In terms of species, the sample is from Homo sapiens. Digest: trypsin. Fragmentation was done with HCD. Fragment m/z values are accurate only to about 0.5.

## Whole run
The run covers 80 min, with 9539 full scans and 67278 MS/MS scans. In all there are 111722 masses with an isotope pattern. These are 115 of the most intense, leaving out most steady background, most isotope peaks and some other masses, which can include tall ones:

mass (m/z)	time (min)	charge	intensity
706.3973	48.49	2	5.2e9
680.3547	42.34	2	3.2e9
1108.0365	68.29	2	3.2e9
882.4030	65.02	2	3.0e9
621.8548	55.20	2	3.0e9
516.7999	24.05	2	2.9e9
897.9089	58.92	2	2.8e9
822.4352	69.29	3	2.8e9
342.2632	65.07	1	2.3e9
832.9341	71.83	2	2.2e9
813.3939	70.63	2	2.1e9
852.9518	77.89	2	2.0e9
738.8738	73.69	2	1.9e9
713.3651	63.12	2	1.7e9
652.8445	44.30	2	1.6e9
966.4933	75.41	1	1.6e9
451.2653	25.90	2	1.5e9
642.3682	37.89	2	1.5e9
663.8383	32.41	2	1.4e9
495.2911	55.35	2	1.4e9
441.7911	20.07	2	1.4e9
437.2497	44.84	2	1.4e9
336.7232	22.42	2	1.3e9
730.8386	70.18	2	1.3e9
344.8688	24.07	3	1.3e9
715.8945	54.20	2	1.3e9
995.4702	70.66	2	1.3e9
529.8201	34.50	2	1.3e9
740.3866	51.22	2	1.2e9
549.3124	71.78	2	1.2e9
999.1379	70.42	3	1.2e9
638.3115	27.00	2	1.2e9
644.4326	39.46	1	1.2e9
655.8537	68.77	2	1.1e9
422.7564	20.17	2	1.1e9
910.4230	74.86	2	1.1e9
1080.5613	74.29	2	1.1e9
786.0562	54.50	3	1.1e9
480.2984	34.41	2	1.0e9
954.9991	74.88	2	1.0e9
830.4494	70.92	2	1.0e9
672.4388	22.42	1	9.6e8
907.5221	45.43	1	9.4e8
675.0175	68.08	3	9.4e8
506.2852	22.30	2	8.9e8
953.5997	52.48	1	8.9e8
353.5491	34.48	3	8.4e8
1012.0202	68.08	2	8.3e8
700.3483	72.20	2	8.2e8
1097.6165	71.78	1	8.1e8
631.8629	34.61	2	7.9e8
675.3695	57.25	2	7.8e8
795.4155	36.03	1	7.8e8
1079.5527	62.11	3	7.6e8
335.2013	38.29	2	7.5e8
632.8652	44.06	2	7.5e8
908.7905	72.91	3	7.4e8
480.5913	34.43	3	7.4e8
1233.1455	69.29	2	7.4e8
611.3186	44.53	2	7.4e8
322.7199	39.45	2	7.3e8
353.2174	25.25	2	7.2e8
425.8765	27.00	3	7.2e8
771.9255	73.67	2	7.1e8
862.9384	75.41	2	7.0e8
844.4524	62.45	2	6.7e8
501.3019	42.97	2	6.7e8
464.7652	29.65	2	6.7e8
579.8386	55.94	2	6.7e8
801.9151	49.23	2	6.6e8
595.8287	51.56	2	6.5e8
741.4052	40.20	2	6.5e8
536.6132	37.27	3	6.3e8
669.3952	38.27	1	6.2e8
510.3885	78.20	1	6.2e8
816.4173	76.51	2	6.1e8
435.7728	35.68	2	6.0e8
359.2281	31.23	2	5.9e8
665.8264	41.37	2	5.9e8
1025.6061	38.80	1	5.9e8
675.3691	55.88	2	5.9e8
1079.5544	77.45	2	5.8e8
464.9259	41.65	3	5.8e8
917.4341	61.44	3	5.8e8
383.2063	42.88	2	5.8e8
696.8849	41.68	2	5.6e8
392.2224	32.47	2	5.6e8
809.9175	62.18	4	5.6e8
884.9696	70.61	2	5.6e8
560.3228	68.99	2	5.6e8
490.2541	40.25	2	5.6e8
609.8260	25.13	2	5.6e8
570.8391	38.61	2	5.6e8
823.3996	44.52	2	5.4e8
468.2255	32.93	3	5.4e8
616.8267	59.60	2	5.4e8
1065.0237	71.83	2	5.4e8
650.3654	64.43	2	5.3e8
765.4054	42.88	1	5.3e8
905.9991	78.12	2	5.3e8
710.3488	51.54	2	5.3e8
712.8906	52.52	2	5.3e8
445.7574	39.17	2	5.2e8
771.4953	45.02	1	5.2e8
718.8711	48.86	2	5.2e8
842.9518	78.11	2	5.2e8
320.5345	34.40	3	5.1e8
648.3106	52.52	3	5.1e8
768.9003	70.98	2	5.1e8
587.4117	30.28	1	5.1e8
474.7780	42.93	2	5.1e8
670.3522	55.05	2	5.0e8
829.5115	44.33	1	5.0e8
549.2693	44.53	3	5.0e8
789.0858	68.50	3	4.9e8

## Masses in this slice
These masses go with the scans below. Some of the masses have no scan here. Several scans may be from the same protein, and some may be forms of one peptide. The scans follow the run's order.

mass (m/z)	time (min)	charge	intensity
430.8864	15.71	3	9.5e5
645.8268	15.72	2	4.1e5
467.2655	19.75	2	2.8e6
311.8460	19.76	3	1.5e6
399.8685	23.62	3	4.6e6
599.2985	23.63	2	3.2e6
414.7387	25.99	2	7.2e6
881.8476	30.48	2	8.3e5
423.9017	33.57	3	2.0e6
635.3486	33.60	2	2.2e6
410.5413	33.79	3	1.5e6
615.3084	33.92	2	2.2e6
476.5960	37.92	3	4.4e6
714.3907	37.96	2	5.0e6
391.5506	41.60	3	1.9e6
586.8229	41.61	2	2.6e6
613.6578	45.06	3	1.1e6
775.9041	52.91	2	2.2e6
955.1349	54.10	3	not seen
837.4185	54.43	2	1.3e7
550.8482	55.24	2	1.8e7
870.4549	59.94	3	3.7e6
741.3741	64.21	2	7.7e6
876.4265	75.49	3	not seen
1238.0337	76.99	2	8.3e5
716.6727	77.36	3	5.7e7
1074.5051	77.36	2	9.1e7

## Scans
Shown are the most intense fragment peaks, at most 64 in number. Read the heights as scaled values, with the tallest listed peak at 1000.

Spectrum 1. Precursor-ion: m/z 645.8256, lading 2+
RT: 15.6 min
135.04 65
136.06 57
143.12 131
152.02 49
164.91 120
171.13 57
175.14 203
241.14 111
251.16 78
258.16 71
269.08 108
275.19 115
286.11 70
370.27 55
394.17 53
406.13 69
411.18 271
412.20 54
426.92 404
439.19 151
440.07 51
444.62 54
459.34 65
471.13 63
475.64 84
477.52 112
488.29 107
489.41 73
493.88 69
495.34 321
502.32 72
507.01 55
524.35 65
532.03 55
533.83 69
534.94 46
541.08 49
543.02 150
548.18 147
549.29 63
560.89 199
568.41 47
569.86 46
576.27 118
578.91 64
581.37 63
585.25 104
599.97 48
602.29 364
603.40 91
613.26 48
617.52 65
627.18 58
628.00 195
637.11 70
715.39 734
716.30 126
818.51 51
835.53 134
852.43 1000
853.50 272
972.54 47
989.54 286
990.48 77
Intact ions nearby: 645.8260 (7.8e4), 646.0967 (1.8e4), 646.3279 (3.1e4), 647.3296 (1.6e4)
Leading candidate: GLMHHLNNAQR (confident)
Interpreted peaks: a2 at 143.12, b2 at 171.13, y1 at 175.14, y2-NH3 at 286.11, a4 at 411.18, y7++ at 426.92, b4 at 439.19, b4 M+1 at 440.07, y4-NH3 at 471.13, y4 at 488.29, y8++ at 495.34, y9++ at 560.89, b5 at 576.27, y5-NH3 at 585.25, y5 at 602.29, y5 M+1 at 603.40, y6 at 715.39, y6 M+1 at 716.30, y7 at 852.43, y7 M+1 at 853.50, y8-NH3 at 972.54, y8 at 989.54, y8 M+1 at 990.48

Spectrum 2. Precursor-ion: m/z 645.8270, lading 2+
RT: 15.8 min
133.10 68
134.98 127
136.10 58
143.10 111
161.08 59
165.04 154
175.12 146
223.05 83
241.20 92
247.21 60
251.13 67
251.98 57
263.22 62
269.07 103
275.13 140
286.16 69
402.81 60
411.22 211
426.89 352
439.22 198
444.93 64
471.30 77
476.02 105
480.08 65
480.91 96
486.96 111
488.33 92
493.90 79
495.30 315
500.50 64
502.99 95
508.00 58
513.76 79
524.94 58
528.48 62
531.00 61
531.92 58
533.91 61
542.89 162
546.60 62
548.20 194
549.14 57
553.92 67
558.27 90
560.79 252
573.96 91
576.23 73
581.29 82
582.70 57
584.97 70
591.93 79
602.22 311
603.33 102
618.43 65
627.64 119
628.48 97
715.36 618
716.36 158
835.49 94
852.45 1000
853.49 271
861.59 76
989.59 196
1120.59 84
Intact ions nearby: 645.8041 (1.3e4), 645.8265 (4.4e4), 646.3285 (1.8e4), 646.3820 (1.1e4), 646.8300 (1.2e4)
Same precursor as scan 1 and at about the same time. Shared peaks include that scan's y4, y5, y6, y7, y7++, y8, y8++ and y9++.
Leading candidate: GLMHHLNNAQR (confident)
Interpreted peaks: a2 at 143.10, y1 at 175.12, y2-NH3 at 286.16, a4 at 411.22, y7++ at 426.89, b4 at 439.22, y4-NH3 at 471.30, y4 at 488.33, y8++ at 495.30, b5-H2O at 558.27, y9++ at 560.79, b5 at 576.23, y5 at 602.22, y5 M+1 at 603.33, y6 at 715.36, y6 M+1 at 716.36, y7-NH3 at 835.49, y7 at 852.45, y7 M+1 at 853.49, y8 at 989.59, y9 at 1120.59

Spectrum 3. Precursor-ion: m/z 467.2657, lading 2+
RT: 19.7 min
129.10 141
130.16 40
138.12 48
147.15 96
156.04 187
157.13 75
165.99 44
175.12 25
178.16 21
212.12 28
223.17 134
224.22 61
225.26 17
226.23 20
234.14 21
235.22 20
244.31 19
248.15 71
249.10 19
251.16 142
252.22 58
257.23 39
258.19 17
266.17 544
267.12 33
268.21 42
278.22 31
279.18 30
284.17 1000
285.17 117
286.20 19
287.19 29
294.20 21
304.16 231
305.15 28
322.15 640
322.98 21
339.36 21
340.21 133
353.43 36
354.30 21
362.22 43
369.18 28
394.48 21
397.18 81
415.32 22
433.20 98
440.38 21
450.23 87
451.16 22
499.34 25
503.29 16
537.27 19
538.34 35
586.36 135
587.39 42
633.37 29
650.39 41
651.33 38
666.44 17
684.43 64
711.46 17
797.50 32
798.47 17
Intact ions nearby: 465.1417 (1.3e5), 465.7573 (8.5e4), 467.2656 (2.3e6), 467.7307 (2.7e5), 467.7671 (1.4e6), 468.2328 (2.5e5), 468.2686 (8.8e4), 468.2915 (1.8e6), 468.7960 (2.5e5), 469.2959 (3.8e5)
Leading candidate: HLAQSLHK (confident)
Interpreted peaks: y1-H2O at 129.10, y1 at 147.15, a2 at 223.17, b2 at 251.16, y2-H2O at 266.17, y2 at 284.17, a3 at 294.20, b3-H2O at 304.16, b3 at 322.15, y3 at 397.18, b4-NH3 at 433.20, b4 at 450.23, b4 M+1 at 451.16, b5 at 537.27, b6-NH3 at 633.37, b6 at 650.39

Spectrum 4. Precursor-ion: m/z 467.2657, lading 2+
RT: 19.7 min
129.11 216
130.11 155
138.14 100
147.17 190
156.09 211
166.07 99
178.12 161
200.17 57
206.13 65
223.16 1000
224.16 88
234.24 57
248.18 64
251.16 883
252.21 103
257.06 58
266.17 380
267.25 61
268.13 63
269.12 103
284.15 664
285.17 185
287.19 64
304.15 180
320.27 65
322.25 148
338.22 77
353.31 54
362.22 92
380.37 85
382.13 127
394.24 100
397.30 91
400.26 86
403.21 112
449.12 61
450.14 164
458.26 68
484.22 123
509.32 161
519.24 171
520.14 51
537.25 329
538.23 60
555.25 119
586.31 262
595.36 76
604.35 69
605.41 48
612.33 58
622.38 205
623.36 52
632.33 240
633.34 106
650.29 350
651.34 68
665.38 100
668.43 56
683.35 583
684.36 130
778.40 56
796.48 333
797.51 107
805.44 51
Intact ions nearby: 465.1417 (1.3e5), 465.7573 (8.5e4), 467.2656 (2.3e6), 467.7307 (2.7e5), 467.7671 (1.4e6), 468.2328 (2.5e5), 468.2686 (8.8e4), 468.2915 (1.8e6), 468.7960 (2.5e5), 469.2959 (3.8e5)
Same precursor as scan 3 and at about the same time. Recurring here: scan 3's b2, b3, b4, b5, b6, y1, y2 and y3.
Leading candidate: HLAQSLHK (confident)
Interpreted peaks: y1-H2O at 129.11, y1 at 147.17, a2 at 223.16, b2 at 251.16, y2-H2O at 266.17, b5++ at 269.12, y2 at 284.15, b3-H2O at 304.15, b3 at 322.25, b7++ at 394.24, y3 at 397.30, b4 at 450.14, precursor-H2O++ at 458.26, y4 at 484.22, b5-H2O at 519.24, b5 at 537.25, b5 M+1 at 538.23, y5-NH3 at 595.36, y5 at 612.33, a6 at 622.38, b6-H2O at 632.33, b6 at 650.29, b6 M+1 at 651.34, y6-H2O at 665.38, y6 at 683.35, y6 M+1 at 684.36, y7-H2O at 778.40, y7 at 796.48, y7 M+1 at 797.51

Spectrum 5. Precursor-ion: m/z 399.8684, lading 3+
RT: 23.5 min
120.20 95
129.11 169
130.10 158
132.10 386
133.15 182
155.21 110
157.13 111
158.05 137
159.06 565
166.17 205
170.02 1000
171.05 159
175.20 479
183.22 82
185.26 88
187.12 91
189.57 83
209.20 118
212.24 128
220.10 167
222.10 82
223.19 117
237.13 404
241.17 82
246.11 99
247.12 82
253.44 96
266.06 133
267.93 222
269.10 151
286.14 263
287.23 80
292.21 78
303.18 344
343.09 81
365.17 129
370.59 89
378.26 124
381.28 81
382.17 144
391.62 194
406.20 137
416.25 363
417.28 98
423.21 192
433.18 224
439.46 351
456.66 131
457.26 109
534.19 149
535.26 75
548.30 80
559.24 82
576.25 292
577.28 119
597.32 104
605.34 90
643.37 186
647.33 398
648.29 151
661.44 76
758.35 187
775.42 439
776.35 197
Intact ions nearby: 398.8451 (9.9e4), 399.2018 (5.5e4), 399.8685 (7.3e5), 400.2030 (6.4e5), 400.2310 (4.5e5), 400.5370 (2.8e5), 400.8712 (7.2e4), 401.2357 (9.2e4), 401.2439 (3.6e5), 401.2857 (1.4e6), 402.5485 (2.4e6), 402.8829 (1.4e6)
Leading candidate: WVHQAC[Carbamidomethyl]LQR (confident)
Interpreted peaks: y1-H2O at 157.13, y1-NH3 at 158.05, imm W at 159.06, y1 at 175.20, b3++ at 212.24, b2 at 286.14, y2 at 303.18, b6++ at 391.62, y3 at 416.25, y3 M+1 at 417.28, b3 at 423.21, b7-H2O++ at 439.46, y7++ at 456.66, y4 at 576.25, y4 M+1 at 577.28, y5 at 647.33, y5 M+1 at 648.29, y6 at 775.42, y6 M+1 at 776.35

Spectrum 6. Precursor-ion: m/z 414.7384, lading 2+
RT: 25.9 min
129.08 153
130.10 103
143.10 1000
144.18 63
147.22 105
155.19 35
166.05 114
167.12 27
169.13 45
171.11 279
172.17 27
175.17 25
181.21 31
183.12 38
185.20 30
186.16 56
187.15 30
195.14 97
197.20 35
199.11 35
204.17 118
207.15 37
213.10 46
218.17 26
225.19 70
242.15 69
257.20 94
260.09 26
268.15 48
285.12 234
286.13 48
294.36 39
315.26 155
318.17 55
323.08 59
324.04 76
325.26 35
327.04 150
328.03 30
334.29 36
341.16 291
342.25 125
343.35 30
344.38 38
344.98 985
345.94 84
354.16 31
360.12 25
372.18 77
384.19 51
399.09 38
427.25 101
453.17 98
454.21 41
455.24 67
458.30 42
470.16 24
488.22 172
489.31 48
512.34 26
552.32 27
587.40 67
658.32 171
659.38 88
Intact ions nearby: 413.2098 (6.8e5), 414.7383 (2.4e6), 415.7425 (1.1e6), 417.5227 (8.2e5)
Leading candidate: GLAVFHGK (confident)
Interpreted peaks: y1-H2O at 129.08, a2 at 143.10, y1 at 147.22, b2 at 171.11, y2 at 204.17, b3 at 242.15, y3 or b4 at 341.16, y4 or b5 at 488.22, y5 at 587.40, y6 at 658.32, y6 M+1 at 659.38

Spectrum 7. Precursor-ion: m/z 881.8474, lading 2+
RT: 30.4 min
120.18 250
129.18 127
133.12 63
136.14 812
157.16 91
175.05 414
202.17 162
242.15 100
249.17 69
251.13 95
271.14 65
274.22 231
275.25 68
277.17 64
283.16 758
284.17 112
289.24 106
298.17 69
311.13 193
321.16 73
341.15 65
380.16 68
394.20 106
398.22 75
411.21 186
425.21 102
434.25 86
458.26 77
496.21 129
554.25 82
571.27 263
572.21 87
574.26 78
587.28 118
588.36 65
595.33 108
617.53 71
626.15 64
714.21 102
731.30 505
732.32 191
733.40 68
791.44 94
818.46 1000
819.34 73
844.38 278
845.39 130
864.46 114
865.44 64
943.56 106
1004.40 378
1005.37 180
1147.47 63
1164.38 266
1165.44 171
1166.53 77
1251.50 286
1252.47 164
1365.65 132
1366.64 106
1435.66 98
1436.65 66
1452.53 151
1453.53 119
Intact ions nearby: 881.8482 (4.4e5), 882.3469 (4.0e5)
Leading candidate: FYSNSC[Carbamidomethyl]C[Carbamidomethyl]LC[Carbamidomethyl]C[Carbamidomethyl]HVR (confident)
Interpreted peaks: imm Y at 136.14, y1-H2O at 157.16, y1 at 175.05, y2 at 274.22, a2 at 283.16, b2 at 311.13, b3-H2O at 380.16, y3-NH3 at 394.20, b3 at 398.22, y3 at 411.21, y4-NH3 at 554.25, y4 at 571.27, y4 M+1 at 572.21, y9++ at 626.15, y5-NH3 at 714.21, y5 at 731.30, y5 M+1 at 732.32, y6 at 844.38, y6 M+1 at 845.39, y7 at 1004.40, y7 M+1 at 1005.37, y8-NH3 at 1147.47, y8 at 1164.38, y8 M+1 at 1165.44, y9 at 1251.50, y9 M+1 at 1252.47, y10 at 1365.65, y10 M+1 at 1366.64, y11 at 1452.53, y11 M+1 at 1453.53

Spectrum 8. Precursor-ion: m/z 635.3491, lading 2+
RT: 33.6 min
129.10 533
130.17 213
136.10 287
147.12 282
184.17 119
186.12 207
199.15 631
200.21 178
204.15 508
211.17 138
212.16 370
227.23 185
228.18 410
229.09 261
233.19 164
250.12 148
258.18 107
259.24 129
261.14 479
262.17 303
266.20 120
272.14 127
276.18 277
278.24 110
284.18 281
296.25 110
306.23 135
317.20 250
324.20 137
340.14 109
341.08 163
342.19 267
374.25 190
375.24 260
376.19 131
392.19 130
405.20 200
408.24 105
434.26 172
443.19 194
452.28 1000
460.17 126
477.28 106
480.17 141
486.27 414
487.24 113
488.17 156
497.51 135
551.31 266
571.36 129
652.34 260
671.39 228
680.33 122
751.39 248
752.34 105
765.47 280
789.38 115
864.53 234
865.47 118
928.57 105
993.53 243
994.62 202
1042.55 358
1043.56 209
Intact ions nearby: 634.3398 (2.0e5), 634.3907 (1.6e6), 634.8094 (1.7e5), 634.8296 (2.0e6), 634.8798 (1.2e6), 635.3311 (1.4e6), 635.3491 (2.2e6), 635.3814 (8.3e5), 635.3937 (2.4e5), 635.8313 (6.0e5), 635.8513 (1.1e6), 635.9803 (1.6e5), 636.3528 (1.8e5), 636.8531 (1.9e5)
Leading candidate: INNYLTVPAHK (confident)
Interpreted peaks: y1-H2O at 129.10, imm Y at 136.10, y1 at 147.12, b2-NH3 at 211.17, b2 at 228.18, y2-H2O at 266.20, y5++ at 276.18, y2 at 284.18, b3-H2O at 324.20, b3 at 342.19, y4-H2O at 434.26, y4 at 452.28, a4 at 477.28, b4-NH3 at 488.17, y5 at 551.31, y6 at 652.34, y7 at 765.47, y8 at 928.57, y9 at 1042.55, y9 M+1 at 1043.56

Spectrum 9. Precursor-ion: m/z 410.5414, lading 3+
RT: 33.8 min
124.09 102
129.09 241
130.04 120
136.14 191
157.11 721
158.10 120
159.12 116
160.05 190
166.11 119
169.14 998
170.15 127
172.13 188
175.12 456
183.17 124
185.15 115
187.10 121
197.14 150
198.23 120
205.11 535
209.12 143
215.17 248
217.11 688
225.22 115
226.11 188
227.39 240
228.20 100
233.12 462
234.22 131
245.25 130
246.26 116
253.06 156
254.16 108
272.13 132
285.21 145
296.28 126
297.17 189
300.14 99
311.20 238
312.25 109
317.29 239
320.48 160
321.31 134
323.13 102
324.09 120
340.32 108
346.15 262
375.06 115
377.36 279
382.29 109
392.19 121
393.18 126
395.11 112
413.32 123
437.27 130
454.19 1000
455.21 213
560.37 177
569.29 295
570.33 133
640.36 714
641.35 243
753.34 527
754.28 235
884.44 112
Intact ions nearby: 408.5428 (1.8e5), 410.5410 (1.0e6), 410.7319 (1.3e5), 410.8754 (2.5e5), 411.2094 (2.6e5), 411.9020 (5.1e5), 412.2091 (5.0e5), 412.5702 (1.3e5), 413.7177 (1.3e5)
Leading candidate: IMTMLADHAAR (confident)
Interpreted peaks: y1-H2O at 157.11, y1 at 175.12, a2 at 217.11, y5++ at 285.21, y3-NH3 at 300.14, y3 at 317.29, b3 at 346.15, y7++ at 377.36, y4-NH3 at 437.27, y4 at 454.19, y4 M+1 at 455.21, y5 at 569.29, y5 M+1 at 570.33, y6 at 640.36, y6 M+1 at 641.35, y7 at 753.34, y7 M+1 at 754.28, y8 at 884.44

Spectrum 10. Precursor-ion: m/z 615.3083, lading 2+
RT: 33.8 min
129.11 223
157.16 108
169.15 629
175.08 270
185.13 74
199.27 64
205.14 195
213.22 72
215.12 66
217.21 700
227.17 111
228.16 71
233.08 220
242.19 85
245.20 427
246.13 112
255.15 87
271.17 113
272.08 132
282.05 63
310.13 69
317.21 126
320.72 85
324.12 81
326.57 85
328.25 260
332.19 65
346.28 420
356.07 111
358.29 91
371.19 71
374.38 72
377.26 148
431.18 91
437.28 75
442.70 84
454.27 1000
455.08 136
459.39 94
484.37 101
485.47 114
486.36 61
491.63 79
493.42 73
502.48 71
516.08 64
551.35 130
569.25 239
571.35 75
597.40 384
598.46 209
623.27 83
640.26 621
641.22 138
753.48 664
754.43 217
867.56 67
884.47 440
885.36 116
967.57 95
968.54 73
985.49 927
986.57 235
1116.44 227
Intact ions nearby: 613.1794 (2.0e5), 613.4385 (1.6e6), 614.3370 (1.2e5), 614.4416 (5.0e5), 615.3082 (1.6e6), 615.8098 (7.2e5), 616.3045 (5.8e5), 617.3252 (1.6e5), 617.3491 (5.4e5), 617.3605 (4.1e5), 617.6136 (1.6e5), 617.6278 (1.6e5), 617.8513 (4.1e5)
Same neutral mass as scan 9, at another charge and at about the same time. The peaks in common include that scan's y1, y3, y4, y5, y6, y7, y7++ and y8.
Leading candidate: IMTMLADHAAR (confident)
Interpreted peaks: y1-H2O at 157.16, y1 at 175.08, a2 at 217.21, b2-H2O at 227.17, b2 at 245.20, y3 at 317.21, y6++ at 320.72, b3-H2O at 328.25, b3 at 346.28, y7++ at 377.26, y4-NH3 at 437.28, y8++ at 442.70, y4 at 454.27, y4 M+1 at 455.08, b4-H2O at 459.39, y9++ at 493.42, y5-H2O at 551.35, y5 at 569.25, y6-NH3 at 623.27, y6 at 640.26, y6 M+1 at 641.22, y7 at 753.48, y7 M+1 at 754.43, y8-NH3 at 867.56, y8 at 884.47, y8 M+1 at 885.36, y9 at 985.49, y9 M+1 at 986.57, y10 at 1116.44

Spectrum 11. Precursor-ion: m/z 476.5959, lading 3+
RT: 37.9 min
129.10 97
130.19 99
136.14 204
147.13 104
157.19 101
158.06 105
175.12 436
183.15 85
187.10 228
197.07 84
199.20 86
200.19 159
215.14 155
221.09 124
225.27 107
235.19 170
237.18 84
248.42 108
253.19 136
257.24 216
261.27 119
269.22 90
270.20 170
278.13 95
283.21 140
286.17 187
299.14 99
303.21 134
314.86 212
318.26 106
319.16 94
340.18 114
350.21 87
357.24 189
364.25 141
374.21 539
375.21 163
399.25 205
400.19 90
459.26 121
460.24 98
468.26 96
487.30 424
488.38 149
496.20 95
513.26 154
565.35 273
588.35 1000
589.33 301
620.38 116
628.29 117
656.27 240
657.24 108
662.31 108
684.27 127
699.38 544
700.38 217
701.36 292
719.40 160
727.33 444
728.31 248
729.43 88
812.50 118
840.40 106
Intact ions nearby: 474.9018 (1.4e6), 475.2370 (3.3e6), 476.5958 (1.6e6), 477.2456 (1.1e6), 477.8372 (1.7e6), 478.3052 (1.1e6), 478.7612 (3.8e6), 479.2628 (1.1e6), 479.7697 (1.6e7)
Leading candidate: LREPC[Carbamidomethyl]ALTLAQR (confident)
Interpreted peaks: y1-NH3 at 158.06, y1 at 175.12, b3++ at 200.19, b2-NH3 at 253.19, b2 at 270.20, y2-NH3 at 286.17, y2 at 303.21, b6++ at 364.25, y3 at 374.21, y3 M+1 at 375.21, b3 at 399.25, a4 at 468.26, y4 at 487.30, y4 M+1 at 488.38, b4 at 496.20, y5 at 588.35, y5 M+1 at 589.33, a5 at 628.29, b5 at 656.27, b5 M+1 at 657.24, y6 at 701.36, b6 at 727.33, b6 M+1 at 728.31, b7 at 840.40

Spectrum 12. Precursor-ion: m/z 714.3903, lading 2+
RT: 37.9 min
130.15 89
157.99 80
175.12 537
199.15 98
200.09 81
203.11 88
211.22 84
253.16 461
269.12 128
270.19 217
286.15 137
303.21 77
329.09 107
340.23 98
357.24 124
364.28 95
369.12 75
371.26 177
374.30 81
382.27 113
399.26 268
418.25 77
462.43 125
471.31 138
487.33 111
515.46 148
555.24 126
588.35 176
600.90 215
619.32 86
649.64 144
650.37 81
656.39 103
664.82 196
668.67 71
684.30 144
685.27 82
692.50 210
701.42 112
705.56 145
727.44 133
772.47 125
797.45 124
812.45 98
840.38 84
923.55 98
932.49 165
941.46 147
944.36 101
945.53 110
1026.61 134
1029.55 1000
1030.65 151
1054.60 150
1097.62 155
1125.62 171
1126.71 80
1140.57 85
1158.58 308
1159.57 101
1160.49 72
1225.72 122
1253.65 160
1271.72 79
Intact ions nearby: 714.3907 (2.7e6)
The same neutral mass as scan 11, in a different charge state and at about the same time. Shared peaks include scan 11's b6, b7, y1, y2, y3, y4, y5 and y6.
Leading candidate: LREPC[Carbamidomethyl]ALTLAQR (confident)
Interpreted peaks: y1 at 175.12, b2-NH3 at 253.16, b2 at 270.19, y2-NH3 at 286.15, y2 at 303.21, y3-NH3 at 357.24, a3 at 371.26, y3 at 374.30, b3-NH3 at 382.27, b3 at 399.26, y4 at 487.33, y9++ at 515.46, y5 at 588.35, b5 at 656.39, y6 at 701.42, precursor-H2O++ at 705.56, b6 at 727.44, y7 at 772.47, a7 at 812.45, b7 at 840.38, b8-H2O at 923.55, y8 at 932.49, b8 at 941.46, a9 at 1026.61, y9 at 1029.55, y9 M+1 at 1030.65, b9 at 1054.60, a10 at 1097.62, b10 at 1125.62, b10 M+1 at 1126.71, y10-H2O at 1140.57, y10 at 1158.58, y10 M+1 at 1159.57, a11 at 1225.72, b11 at 1253.65

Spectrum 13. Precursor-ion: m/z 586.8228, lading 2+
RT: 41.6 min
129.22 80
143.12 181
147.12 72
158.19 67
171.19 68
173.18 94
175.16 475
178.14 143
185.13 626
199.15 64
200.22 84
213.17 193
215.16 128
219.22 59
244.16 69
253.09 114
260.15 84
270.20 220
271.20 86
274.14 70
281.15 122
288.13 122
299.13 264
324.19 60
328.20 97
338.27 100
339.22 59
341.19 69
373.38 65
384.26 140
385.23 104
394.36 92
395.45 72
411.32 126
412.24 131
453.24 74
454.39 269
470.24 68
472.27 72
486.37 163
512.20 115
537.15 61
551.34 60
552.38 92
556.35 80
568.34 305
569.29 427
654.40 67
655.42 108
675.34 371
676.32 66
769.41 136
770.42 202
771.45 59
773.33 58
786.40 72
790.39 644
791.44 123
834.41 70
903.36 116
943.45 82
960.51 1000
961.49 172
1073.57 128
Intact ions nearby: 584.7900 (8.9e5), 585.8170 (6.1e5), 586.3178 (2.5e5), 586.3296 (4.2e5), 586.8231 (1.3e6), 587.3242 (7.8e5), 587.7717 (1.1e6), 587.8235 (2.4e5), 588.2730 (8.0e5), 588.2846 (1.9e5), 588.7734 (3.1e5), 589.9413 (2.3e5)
Leading candidate: VLGIDYTHVR (confident)
Interpreted peaks: y1-NH3 at 158.19, y1 at 175.16, a2 at 185.13, b2 at 213.17, b3 at 270.20, y2 at 274.14, y5++ at 338.27, y3 at 411.32, a5 at 470.24, y4 at 512.20, y5 at 675.34, y5 M+1 at 676.32, y6-NH3 at 773.33, y6 at 790.39, y6 M+1 at 791.44, y7 at 903.36, y8-NH3 at 943.45, y8 at 960.51, y8 M+1 at 961.49, y9 at 1073.57

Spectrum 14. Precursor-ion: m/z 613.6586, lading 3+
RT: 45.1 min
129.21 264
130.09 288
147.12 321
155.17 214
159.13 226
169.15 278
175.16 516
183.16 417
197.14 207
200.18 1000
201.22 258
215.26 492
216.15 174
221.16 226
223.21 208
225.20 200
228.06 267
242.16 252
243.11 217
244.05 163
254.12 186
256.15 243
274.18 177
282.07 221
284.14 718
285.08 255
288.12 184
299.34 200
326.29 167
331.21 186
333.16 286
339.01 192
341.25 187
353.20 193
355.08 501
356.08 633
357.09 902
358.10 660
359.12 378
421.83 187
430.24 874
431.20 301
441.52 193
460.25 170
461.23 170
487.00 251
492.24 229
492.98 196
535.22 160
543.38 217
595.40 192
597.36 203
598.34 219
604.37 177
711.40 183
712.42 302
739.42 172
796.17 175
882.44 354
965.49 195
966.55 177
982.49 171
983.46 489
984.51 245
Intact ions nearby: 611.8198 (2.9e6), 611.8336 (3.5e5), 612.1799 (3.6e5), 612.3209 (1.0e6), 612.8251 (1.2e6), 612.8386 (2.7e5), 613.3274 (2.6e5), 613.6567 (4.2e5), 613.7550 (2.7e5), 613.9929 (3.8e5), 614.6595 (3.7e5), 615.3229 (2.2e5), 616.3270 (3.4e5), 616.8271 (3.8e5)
Leading candidate: NLLQVHDHNQPIPWK (confident)
Interpreted peaks: y1-NH3 at 130.09, y1 at 147.12, imm W at 159.13, a2 at 200.18, b2 at 228.06, y2 at 333.16, b3 at 341.25, b6++ at 353.20, y3 at 430.24, y3 M+1 at 431.20, y4 at 543.38, y7 at 882.44

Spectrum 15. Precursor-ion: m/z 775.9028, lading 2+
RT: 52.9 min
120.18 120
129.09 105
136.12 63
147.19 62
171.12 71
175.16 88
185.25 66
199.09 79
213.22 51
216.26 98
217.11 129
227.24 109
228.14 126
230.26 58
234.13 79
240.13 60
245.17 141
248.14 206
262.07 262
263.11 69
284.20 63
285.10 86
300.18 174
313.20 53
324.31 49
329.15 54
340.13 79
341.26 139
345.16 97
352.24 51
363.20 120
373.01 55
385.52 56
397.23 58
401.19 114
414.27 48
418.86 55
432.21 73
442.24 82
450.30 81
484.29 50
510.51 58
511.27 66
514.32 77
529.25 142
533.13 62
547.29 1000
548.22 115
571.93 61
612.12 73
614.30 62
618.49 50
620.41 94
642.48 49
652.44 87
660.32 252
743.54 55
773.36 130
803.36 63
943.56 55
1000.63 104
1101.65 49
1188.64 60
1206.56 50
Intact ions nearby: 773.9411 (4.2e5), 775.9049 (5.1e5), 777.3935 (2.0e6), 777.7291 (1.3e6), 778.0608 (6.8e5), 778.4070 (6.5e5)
Leading candidate: FNTSTGGLLLPSDTK (confident)
Interpreted peaks: y1-H2O at 129.09, y1 at 147.19, a2 at 234.13, b2-NH3 at 245.17, y2 at 248.14, b2 at 262.07, b3-H2O or y3-H2O at 345.16, y3 or b3 at 363.20, y4 or b4 at 450.30, y5-H2O at 529.25, y5 at 547.29, y5 M+1 at 548.22, y6 at 660.32, y7 at 773.36, y9 at 943.56, y10 at 1000.63

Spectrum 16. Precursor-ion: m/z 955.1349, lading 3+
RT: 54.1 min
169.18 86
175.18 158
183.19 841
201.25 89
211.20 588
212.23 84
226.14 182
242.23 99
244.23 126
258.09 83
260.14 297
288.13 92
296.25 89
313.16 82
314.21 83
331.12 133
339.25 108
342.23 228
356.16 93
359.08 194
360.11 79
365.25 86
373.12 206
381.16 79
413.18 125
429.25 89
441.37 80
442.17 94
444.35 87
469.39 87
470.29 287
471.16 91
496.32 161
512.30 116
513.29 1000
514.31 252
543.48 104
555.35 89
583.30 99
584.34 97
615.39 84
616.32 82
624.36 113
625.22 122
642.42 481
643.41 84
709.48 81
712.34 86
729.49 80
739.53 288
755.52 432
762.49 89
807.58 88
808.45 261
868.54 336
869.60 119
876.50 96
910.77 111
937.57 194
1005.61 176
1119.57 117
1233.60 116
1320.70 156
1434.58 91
Leading candidate: PIMQLAEDGASGSATNSNNHLIEPQIR (confident)
Interpreted peaks: y1 at 175.18, a2 at 183.19, b2 at 211.20, y2 at 288.13, a3 at 314.21, b3 at 342.23, b4 at 470.29, b4 M+1 at 471.16, y4-NH3 at 496.32, y4 at 513.29, y4 M+1 at 514.31, a5 at 555.35, b5 at 583.30, y5-H2O at 624.36, y5 at 642.42, y5 M+1 at 643.41, y6 at 755.52, y7 at 868.54, y7 M+1 at 869.60, b9-H2O at 937.57, y8 at 1005.61, y9 at 1119.57, y10 at 1233.60, y11 at 1320.70

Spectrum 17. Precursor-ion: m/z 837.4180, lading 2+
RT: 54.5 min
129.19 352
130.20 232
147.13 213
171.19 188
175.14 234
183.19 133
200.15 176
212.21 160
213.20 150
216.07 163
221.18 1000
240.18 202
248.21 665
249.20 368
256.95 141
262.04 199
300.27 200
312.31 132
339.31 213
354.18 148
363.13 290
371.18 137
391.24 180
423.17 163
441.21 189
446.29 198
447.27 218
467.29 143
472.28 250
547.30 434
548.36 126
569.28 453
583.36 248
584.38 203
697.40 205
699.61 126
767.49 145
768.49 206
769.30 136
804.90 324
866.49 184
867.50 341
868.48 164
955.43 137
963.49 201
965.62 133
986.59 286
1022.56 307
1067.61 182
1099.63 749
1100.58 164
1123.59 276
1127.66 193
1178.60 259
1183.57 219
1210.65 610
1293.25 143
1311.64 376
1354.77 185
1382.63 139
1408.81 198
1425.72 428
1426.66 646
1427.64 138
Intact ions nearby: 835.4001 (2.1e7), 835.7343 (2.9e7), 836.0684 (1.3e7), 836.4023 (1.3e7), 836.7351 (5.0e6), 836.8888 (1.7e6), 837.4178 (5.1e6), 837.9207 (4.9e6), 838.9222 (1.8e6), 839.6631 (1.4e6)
Relative to scan 15, this peptide measures about 123.03 Da heavier. Shared peaks include that scan's y1 and y2. Moved by the same mass: scan 15's y10 to 1123.59 (y11 here).
Leading candidate: TFNTSTGGLLLPSDTK with a sodium ion in place of a proton (+21.982 Da); the site is not settled (fairly confident)
Interpreted peaks: y1-H2O at 129.19, y1 at 147.13, a2 at 221.18, y2 at 248.21, b3 at 363.13, b4-H2O at 446.29, b4-NH3 at 447.27, y4 at 472.28, y5 at 569.28, y9 at 965.62, y10 at 1022.56, y11 at 1123.59, y12 at 1210.65, y13 at 1311.64, y14 at 1425.72, b14 at 1426.66, b14 M+1 at 1427.64

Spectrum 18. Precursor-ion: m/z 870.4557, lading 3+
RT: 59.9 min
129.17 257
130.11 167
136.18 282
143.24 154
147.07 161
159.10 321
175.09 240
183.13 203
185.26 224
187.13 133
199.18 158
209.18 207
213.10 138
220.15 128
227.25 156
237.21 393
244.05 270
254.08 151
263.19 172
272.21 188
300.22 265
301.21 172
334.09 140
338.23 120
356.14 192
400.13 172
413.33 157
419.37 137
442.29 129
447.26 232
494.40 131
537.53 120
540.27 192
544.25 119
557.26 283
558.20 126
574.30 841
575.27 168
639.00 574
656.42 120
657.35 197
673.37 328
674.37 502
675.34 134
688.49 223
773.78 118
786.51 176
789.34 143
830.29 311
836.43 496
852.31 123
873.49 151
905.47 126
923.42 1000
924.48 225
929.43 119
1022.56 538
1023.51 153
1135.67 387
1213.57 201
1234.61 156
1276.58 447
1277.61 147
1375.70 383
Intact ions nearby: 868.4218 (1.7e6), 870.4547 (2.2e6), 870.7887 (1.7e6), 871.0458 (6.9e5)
Leading candidate: VHPIPLESGGSSDVVLVSYVPSSQR (confident)
Interpreted peaks: imm Y at 136.18, y1 at 175.09, a2 at 209.18, b2 at 237.21, b3 at 334.09, b4 at 447.26, b10++ at 494.40, b5 at 544.25, y5-NH3 at 557.26, y5-NH3 M+1 at 558.20, y5 at 574.30, y5 M+1 at 575.27, b13++ at 639.00, b6 at 657.35, y6 at 673.37, b14++ at 688.49, b7 at 786.51, y7 at 836.43, b8 at 873.49, y8-H2O at 905.47, y8 at 923.42, y8 M+1 at 924.48, y9 at 1022.56, y9 M+1 at 1023.51, y10 at 1135.67, y11 at 1234.61, b13 at 1276.58, b13 M+1 at 1277.61, b14 at 1375.70

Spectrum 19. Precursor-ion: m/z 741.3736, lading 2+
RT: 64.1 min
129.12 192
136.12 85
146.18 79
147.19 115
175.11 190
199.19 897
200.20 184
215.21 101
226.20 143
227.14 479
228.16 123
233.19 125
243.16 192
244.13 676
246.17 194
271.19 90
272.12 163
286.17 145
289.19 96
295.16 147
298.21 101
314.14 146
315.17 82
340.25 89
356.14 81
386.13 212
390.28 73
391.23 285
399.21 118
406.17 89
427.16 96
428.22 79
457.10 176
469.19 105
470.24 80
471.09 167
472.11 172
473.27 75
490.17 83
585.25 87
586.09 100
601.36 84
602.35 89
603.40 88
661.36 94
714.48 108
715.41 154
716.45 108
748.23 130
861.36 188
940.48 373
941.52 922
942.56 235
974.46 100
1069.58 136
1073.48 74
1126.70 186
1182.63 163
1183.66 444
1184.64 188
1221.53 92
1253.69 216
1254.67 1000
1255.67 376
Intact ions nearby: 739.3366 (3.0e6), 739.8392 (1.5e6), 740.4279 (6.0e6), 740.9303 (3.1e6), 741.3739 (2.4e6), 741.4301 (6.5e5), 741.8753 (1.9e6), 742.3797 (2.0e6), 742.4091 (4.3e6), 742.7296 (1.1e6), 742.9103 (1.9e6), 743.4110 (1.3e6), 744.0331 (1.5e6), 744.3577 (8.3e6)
Leading candidate: QC[Carbamidomethyl]NAEYLIVFPK (confident)
Interpreted peaks: y1-H2O at 129.12, imm Y at 136.12, y1 at 147.19, y2-H2O at 226.20, y2-NH3 at 227.14, y2 at 244.13, b2-H2O at 271.19, b2-NH3 at 272.12, b2 at 289.19, b3-NH3 at 386.13, y3 at 391.23, b4-NH3 at 457.10, y4 at 490.17, b5-H2O at 585.25, b5-NH3 at 586.09, b6-H2O at 748.23, b7-H2O at 861.36, b8-H2O at 974.46, b9-H2O at 1073.48, b10-NH3 at 1221.53

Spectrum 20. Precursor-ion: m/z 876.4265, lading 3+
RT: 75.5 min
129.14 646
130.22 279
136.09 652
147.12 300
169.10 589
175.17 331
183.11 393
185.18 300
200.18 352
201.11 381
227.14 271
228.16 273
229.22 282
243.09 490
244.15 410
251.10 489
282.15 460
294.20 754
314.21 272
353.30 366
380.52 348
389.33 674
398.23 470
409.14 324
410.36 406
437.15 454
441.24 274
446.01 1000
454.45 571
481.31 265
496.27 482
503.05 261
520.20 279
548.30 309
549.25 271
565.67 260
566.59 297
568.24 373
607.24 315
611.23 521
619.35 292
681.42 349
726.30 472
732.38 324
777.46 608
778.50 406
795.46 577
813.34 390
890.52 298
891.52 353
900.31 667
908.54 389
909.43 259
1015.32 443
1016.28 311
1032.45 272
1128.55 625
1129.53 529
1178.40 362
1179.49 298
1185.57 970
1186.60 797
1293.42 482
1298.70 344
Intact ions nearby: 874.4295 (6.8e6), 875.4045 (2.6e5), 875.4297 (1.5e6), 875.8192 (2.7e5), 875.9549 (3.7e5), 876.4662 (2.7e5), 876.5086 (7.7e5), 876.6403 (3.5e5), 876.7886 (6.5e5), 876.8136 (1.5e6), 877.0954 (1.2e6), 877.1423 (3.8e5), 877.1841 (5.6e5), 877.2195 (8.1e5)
Leading candidate: QVKPLAASLLEALDYDSSDDSDFK (confident)
Interpreted peaks: imm Y at 136.09, y1 at 147.12, a2 at 200.18, b4++ at 227.14, b2 at 228.16, y2 at 294.20, b8++ at 398.23, y3 at 409.14, y4 at 496.27, b5-H2O at 548.30, y5 at 611.23, b6-H2O at 619.35, y6 at 726.30, b8-H2O at 777.46, b8 at 795.46, y7 at 813.34, b9-H2O at 890.52, y8 at 900.31, b9 at 908.54, b9 M+1 at 909.43, y9 at 1015.32, y9 M+1 at 1016.28, y10 at 1178.40, y10 M+1 at 1179.49, y11 at 1293.42

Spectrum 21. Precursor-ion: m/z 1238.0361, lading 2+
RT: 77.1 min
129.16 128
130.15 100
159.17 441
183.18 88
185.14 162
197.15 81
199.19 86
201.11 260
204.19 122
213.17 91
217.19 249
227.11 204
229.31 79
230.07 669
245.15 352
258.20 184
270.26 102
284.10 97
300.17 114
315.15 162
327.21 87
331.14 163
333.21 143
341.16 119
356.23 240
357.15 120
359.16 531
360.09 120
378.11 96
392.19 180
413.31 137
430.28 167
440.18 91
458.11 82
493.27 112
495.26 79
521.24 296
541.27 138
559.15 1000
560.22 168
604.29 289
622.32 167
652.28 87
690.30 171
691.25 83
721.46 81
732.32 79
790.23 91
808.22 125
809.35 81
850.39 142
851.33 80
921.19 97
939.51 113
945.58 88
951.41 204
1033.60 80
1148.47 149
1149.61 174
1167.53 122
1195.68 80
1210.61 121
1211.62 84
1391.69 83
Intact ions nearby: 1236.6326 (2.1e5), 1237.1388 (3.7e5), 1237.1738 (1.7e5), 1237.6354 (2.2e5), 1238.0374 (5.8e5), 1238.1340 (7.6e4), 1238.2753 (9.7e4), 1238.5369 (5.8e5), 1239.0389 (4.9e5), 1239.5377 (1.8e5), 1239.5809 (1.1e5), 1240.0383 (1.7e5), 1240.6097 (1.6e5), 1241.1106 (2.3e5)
Leading candidate: TGAEVPFFETWMQTC[Carbamidomethyl]MPEEGK (confident)
Interpreted peaks: y1-H2O at 129.16, y2 at 204.19, b3 at 230.07, y3-H2O at 315.15, a4 at 331.14, y3 at 333.21, b4-H2O at 341.16, b4 at 359.16, b4 M+1 at 360.09, a5 at 430.28, b5-H2O at 440.18, b5 at 458.11, y5-H2O at 541.27, y5 at 559.15, y5 M+1 at 560.22, y6 at 690.30, y6 M+1 at 691.25, y7 at 850.39, y7 M+1 at 851.33, y8 at 951.41, y10 at 1210.61, y10 M+1 at 1211.62

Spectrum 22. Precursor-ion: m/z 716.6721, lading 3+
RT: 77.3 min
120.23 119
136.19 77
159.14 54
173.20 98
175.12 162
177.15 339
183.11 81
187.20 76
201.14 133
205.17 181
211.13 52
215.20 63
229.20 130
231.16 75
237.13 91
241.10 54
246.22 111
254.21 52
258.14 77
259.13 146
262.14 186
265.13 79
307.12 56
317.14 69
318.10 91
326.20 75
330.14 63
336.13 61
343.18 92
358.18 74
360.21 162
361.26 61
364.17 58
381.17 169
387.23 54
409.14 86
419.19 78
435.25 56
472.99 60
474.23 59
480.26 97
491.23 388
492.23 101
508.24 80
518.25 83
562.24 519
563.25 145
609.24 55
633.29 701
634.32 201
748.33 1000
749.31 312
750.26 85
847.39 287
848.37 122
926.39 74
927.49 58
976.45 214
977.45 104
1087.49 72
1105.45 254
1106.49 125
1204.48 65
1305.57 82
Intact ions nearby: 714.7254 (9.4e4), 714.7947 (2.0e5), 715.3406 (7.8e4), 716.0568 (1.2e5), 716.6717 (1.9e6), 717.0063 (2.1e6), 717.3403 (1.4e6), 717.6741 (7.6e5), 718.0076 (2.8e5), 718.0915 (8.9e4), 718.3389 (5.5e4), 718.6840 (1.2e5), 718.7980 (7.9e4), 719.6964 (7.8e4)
Leading candidate: GFGFVTYATVEEVDAAMNAR (fairly confident); else VMNEKLQHC[Carbamidomethyl]MELTDLMR (doubtful)
Interpreted peaks, assuming the first: imm F at 120.23, imm Y at 136.19, y1 at 175.12, a2 at 177.15, b2 at 205.17, y2-NH3 at 229.20, y2 or y4++ at 246.22, b3 at 262.14, y6++ at 317.14, y3-NH3 at 343.18, y3 at 360.21, a4 at 381.17, b4 at 409.14, a5 at 480.26, y4 at 491.23, y4 M+1 at 492.23, b5 at 508.24, y5 at 562.24, y5 M+1 at 563.25, b6 at 609.24, y6 at 633.29, y6 M+1 at 634.32, y7 at 748.33, y7 M+1 at 749.31, y8 at 847.39, y8 M+1 at 848.37, b9-H2O at 926.39, y9 at 976.45, y9 M+1 at 977.45, y10-H2O at 1087.49, y10 at 1105.45, y10 M+1 at 1106.49, y11 at 1204.48, y12 at 1305.57

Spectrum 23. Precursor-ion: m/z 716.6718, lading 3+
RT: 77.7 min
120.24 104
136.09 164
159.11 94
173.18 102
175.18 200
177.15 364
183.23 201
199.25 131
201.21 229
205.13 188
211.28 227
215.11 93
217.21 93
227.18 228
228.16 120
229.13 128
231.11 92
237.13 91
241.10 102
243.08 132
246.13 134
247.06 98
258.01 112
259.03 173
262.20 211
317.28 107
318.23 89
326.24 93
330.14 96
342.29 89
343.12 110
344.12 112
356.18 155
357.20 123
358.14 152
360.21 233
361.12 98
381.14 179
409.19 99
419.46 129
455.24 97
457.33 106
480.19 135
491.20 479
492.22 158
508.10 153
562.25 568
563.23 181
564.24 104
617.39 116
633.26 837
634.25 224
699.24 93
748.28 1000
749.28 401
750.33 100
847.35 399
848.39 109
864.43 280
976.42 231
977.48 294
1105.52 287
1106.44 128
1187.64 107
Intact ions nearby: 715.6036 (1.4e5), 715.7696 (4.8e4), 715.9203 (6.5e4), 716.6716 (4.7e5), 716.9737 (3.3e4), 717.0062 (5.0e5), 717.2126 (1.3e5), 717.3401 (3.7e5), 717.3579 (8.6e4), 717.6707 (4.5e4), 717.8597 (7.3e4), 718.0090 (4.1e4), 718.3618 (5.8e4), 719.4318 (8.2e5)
Same precursor as scan 22 and at about the same time. The peaks in common include that scan's y4, y5, y6, y6++, y7, y8, y9 and y10.
Leading candidate: GFGFVTYATVEEVDAAMNAR (fairly confident)
Interpreted peaks: imm Y at 136.09, y1 at 175.18, a2 at 177.15, b2 at 205.13, y2-NH3 at 229.13, y2 at 246.13, b3 at 262.20, y6++ at 317.28, y3-NH3 at 343.12, y3 at 360.21, a4 at 381.14, b4 at 409.19, a5 at 480.19, y4 at 491.20, y4 M+1 at 492.22, y5 at 562.25, y5 M+1 at 563.23, y6 at 633.26, y6 M+1 at 634.25, y7 at 748.28, y7 M+1 at 749.28, y8 at 847.35, y8 M+1 at 848.39, y9 at 976.42, y10 at 1105.52, y10 M+1 at 1106.44

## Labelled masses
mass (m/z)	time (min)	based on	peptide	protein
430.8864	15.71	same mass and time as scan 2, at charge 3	GLMHHLNNAQR	MEF2D
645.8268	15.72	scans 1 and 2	GLMHHLNNAQR	MEF2D
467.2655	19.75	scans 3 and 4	HLAQSLHK	CSE1L
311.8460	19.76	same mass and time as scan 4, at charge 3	HLAQSLHK	CSE1L
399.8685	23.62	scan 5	WVHQAC[Carbamidomethyl]LQR	MARCHF5
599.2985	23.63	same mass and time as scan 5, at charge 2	WVHQAC[Carbamidomethyl]LQR	MARCHF5
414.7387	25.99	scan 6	GLAVFHGK	NEDD4L
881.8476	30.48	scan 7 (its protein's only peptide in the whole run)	FYSNSC[Carbamidomethyl]C[Carbamidomethyl]LC[Carbamidomethyl]C[Carbamidomethyl]HVR	LAPTM4B (rests on one peptide)
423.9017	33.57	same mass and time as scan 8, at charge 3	INNYLTVPAHK	SLC9A1
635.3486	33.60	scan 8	INNYLTVPAHK	SLC9A1
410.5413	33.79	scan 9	IMTMLADHAAR	XPO1
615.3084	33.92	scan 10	IMTMLADHAAR	XPO1
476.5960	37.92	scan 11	LREPC[Carbamidomethyl]ALTLAQR	OCRL
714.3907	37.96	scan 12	LREPC[Carbamidomethyl]ALTLAQR	OCRL
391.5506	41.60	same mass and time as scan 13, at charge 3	VLGIDYTHVR	SLC9A1
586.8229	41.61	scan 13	VLGIDYTHVR	SLC9A1
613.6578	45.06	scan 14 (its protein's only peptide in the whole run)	NLLQVHDHNQPIPWK	SPRING1 (rests on one peptide)
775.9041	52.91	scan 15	FNTSTGGLLLPSDTK	XRCC6
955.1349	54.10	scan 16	PIMQLAEDGASGSATNSNNHLIEPQIR	NEDD4L
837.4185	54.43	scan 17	TFNTSTGGLLLPSDTK, carrying a sodium ion in place of a proton (+21.982 Da) at an undetermined site	XRCC6
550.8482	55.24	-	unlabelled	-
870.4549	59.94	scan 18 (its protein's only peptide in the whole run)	VHPIPLESGGSSDVVLVSYVPSSQR	SH2B1 (rests on one peptide)
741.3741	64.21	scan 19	QC[Carbamidomethyl]NAEYLIVFPK	MARCHF5
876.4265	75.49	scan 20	QVKPLAASLLEALDYDSSDDSDFK	PHF14
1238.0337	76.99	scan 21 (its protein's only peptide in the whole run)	TGAEVPFFETWMQTC[Carbamidomethyl]MPEEGK	MED24 (rests on one peptide)
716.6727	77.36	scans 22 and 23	GFGFVTYATVEEVDAAMNAR	HNRNPA1 (or a close relative)
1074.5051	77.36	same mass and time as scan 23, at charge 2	GFGFVTYATVEEVDAAMNAR	HNRNPA1 (or a close relative)

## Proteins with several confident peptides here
- Scans 5 and 19: 2 peptides of E3 ubiquitin-protein ligase MARCHF5 (MARCHF5, Q9NX47). These scans cover residues 41-49 and 67-78 of its 278 residues.
- Scans 6 and 16: 2 peptides of E3 ubiquitin-protein ligase NEDD4-like (NEDD4L, Q96PU5). These scans cover residues 416-442 and 718-725 of its 975 residues.
- Scans 8 and 13: 2 peptides of Sodium/hydrogen exchanger 1 (SLC9A1, P19634). These scans cover residues 91-100 and 680-690 of its 815 residues.
- Scans 15 and 17: 2 peptides of X-ray repair cross-complementing protein 6 (XRCC6, P12956). These scans cover residues 302-317 of its 609 residues.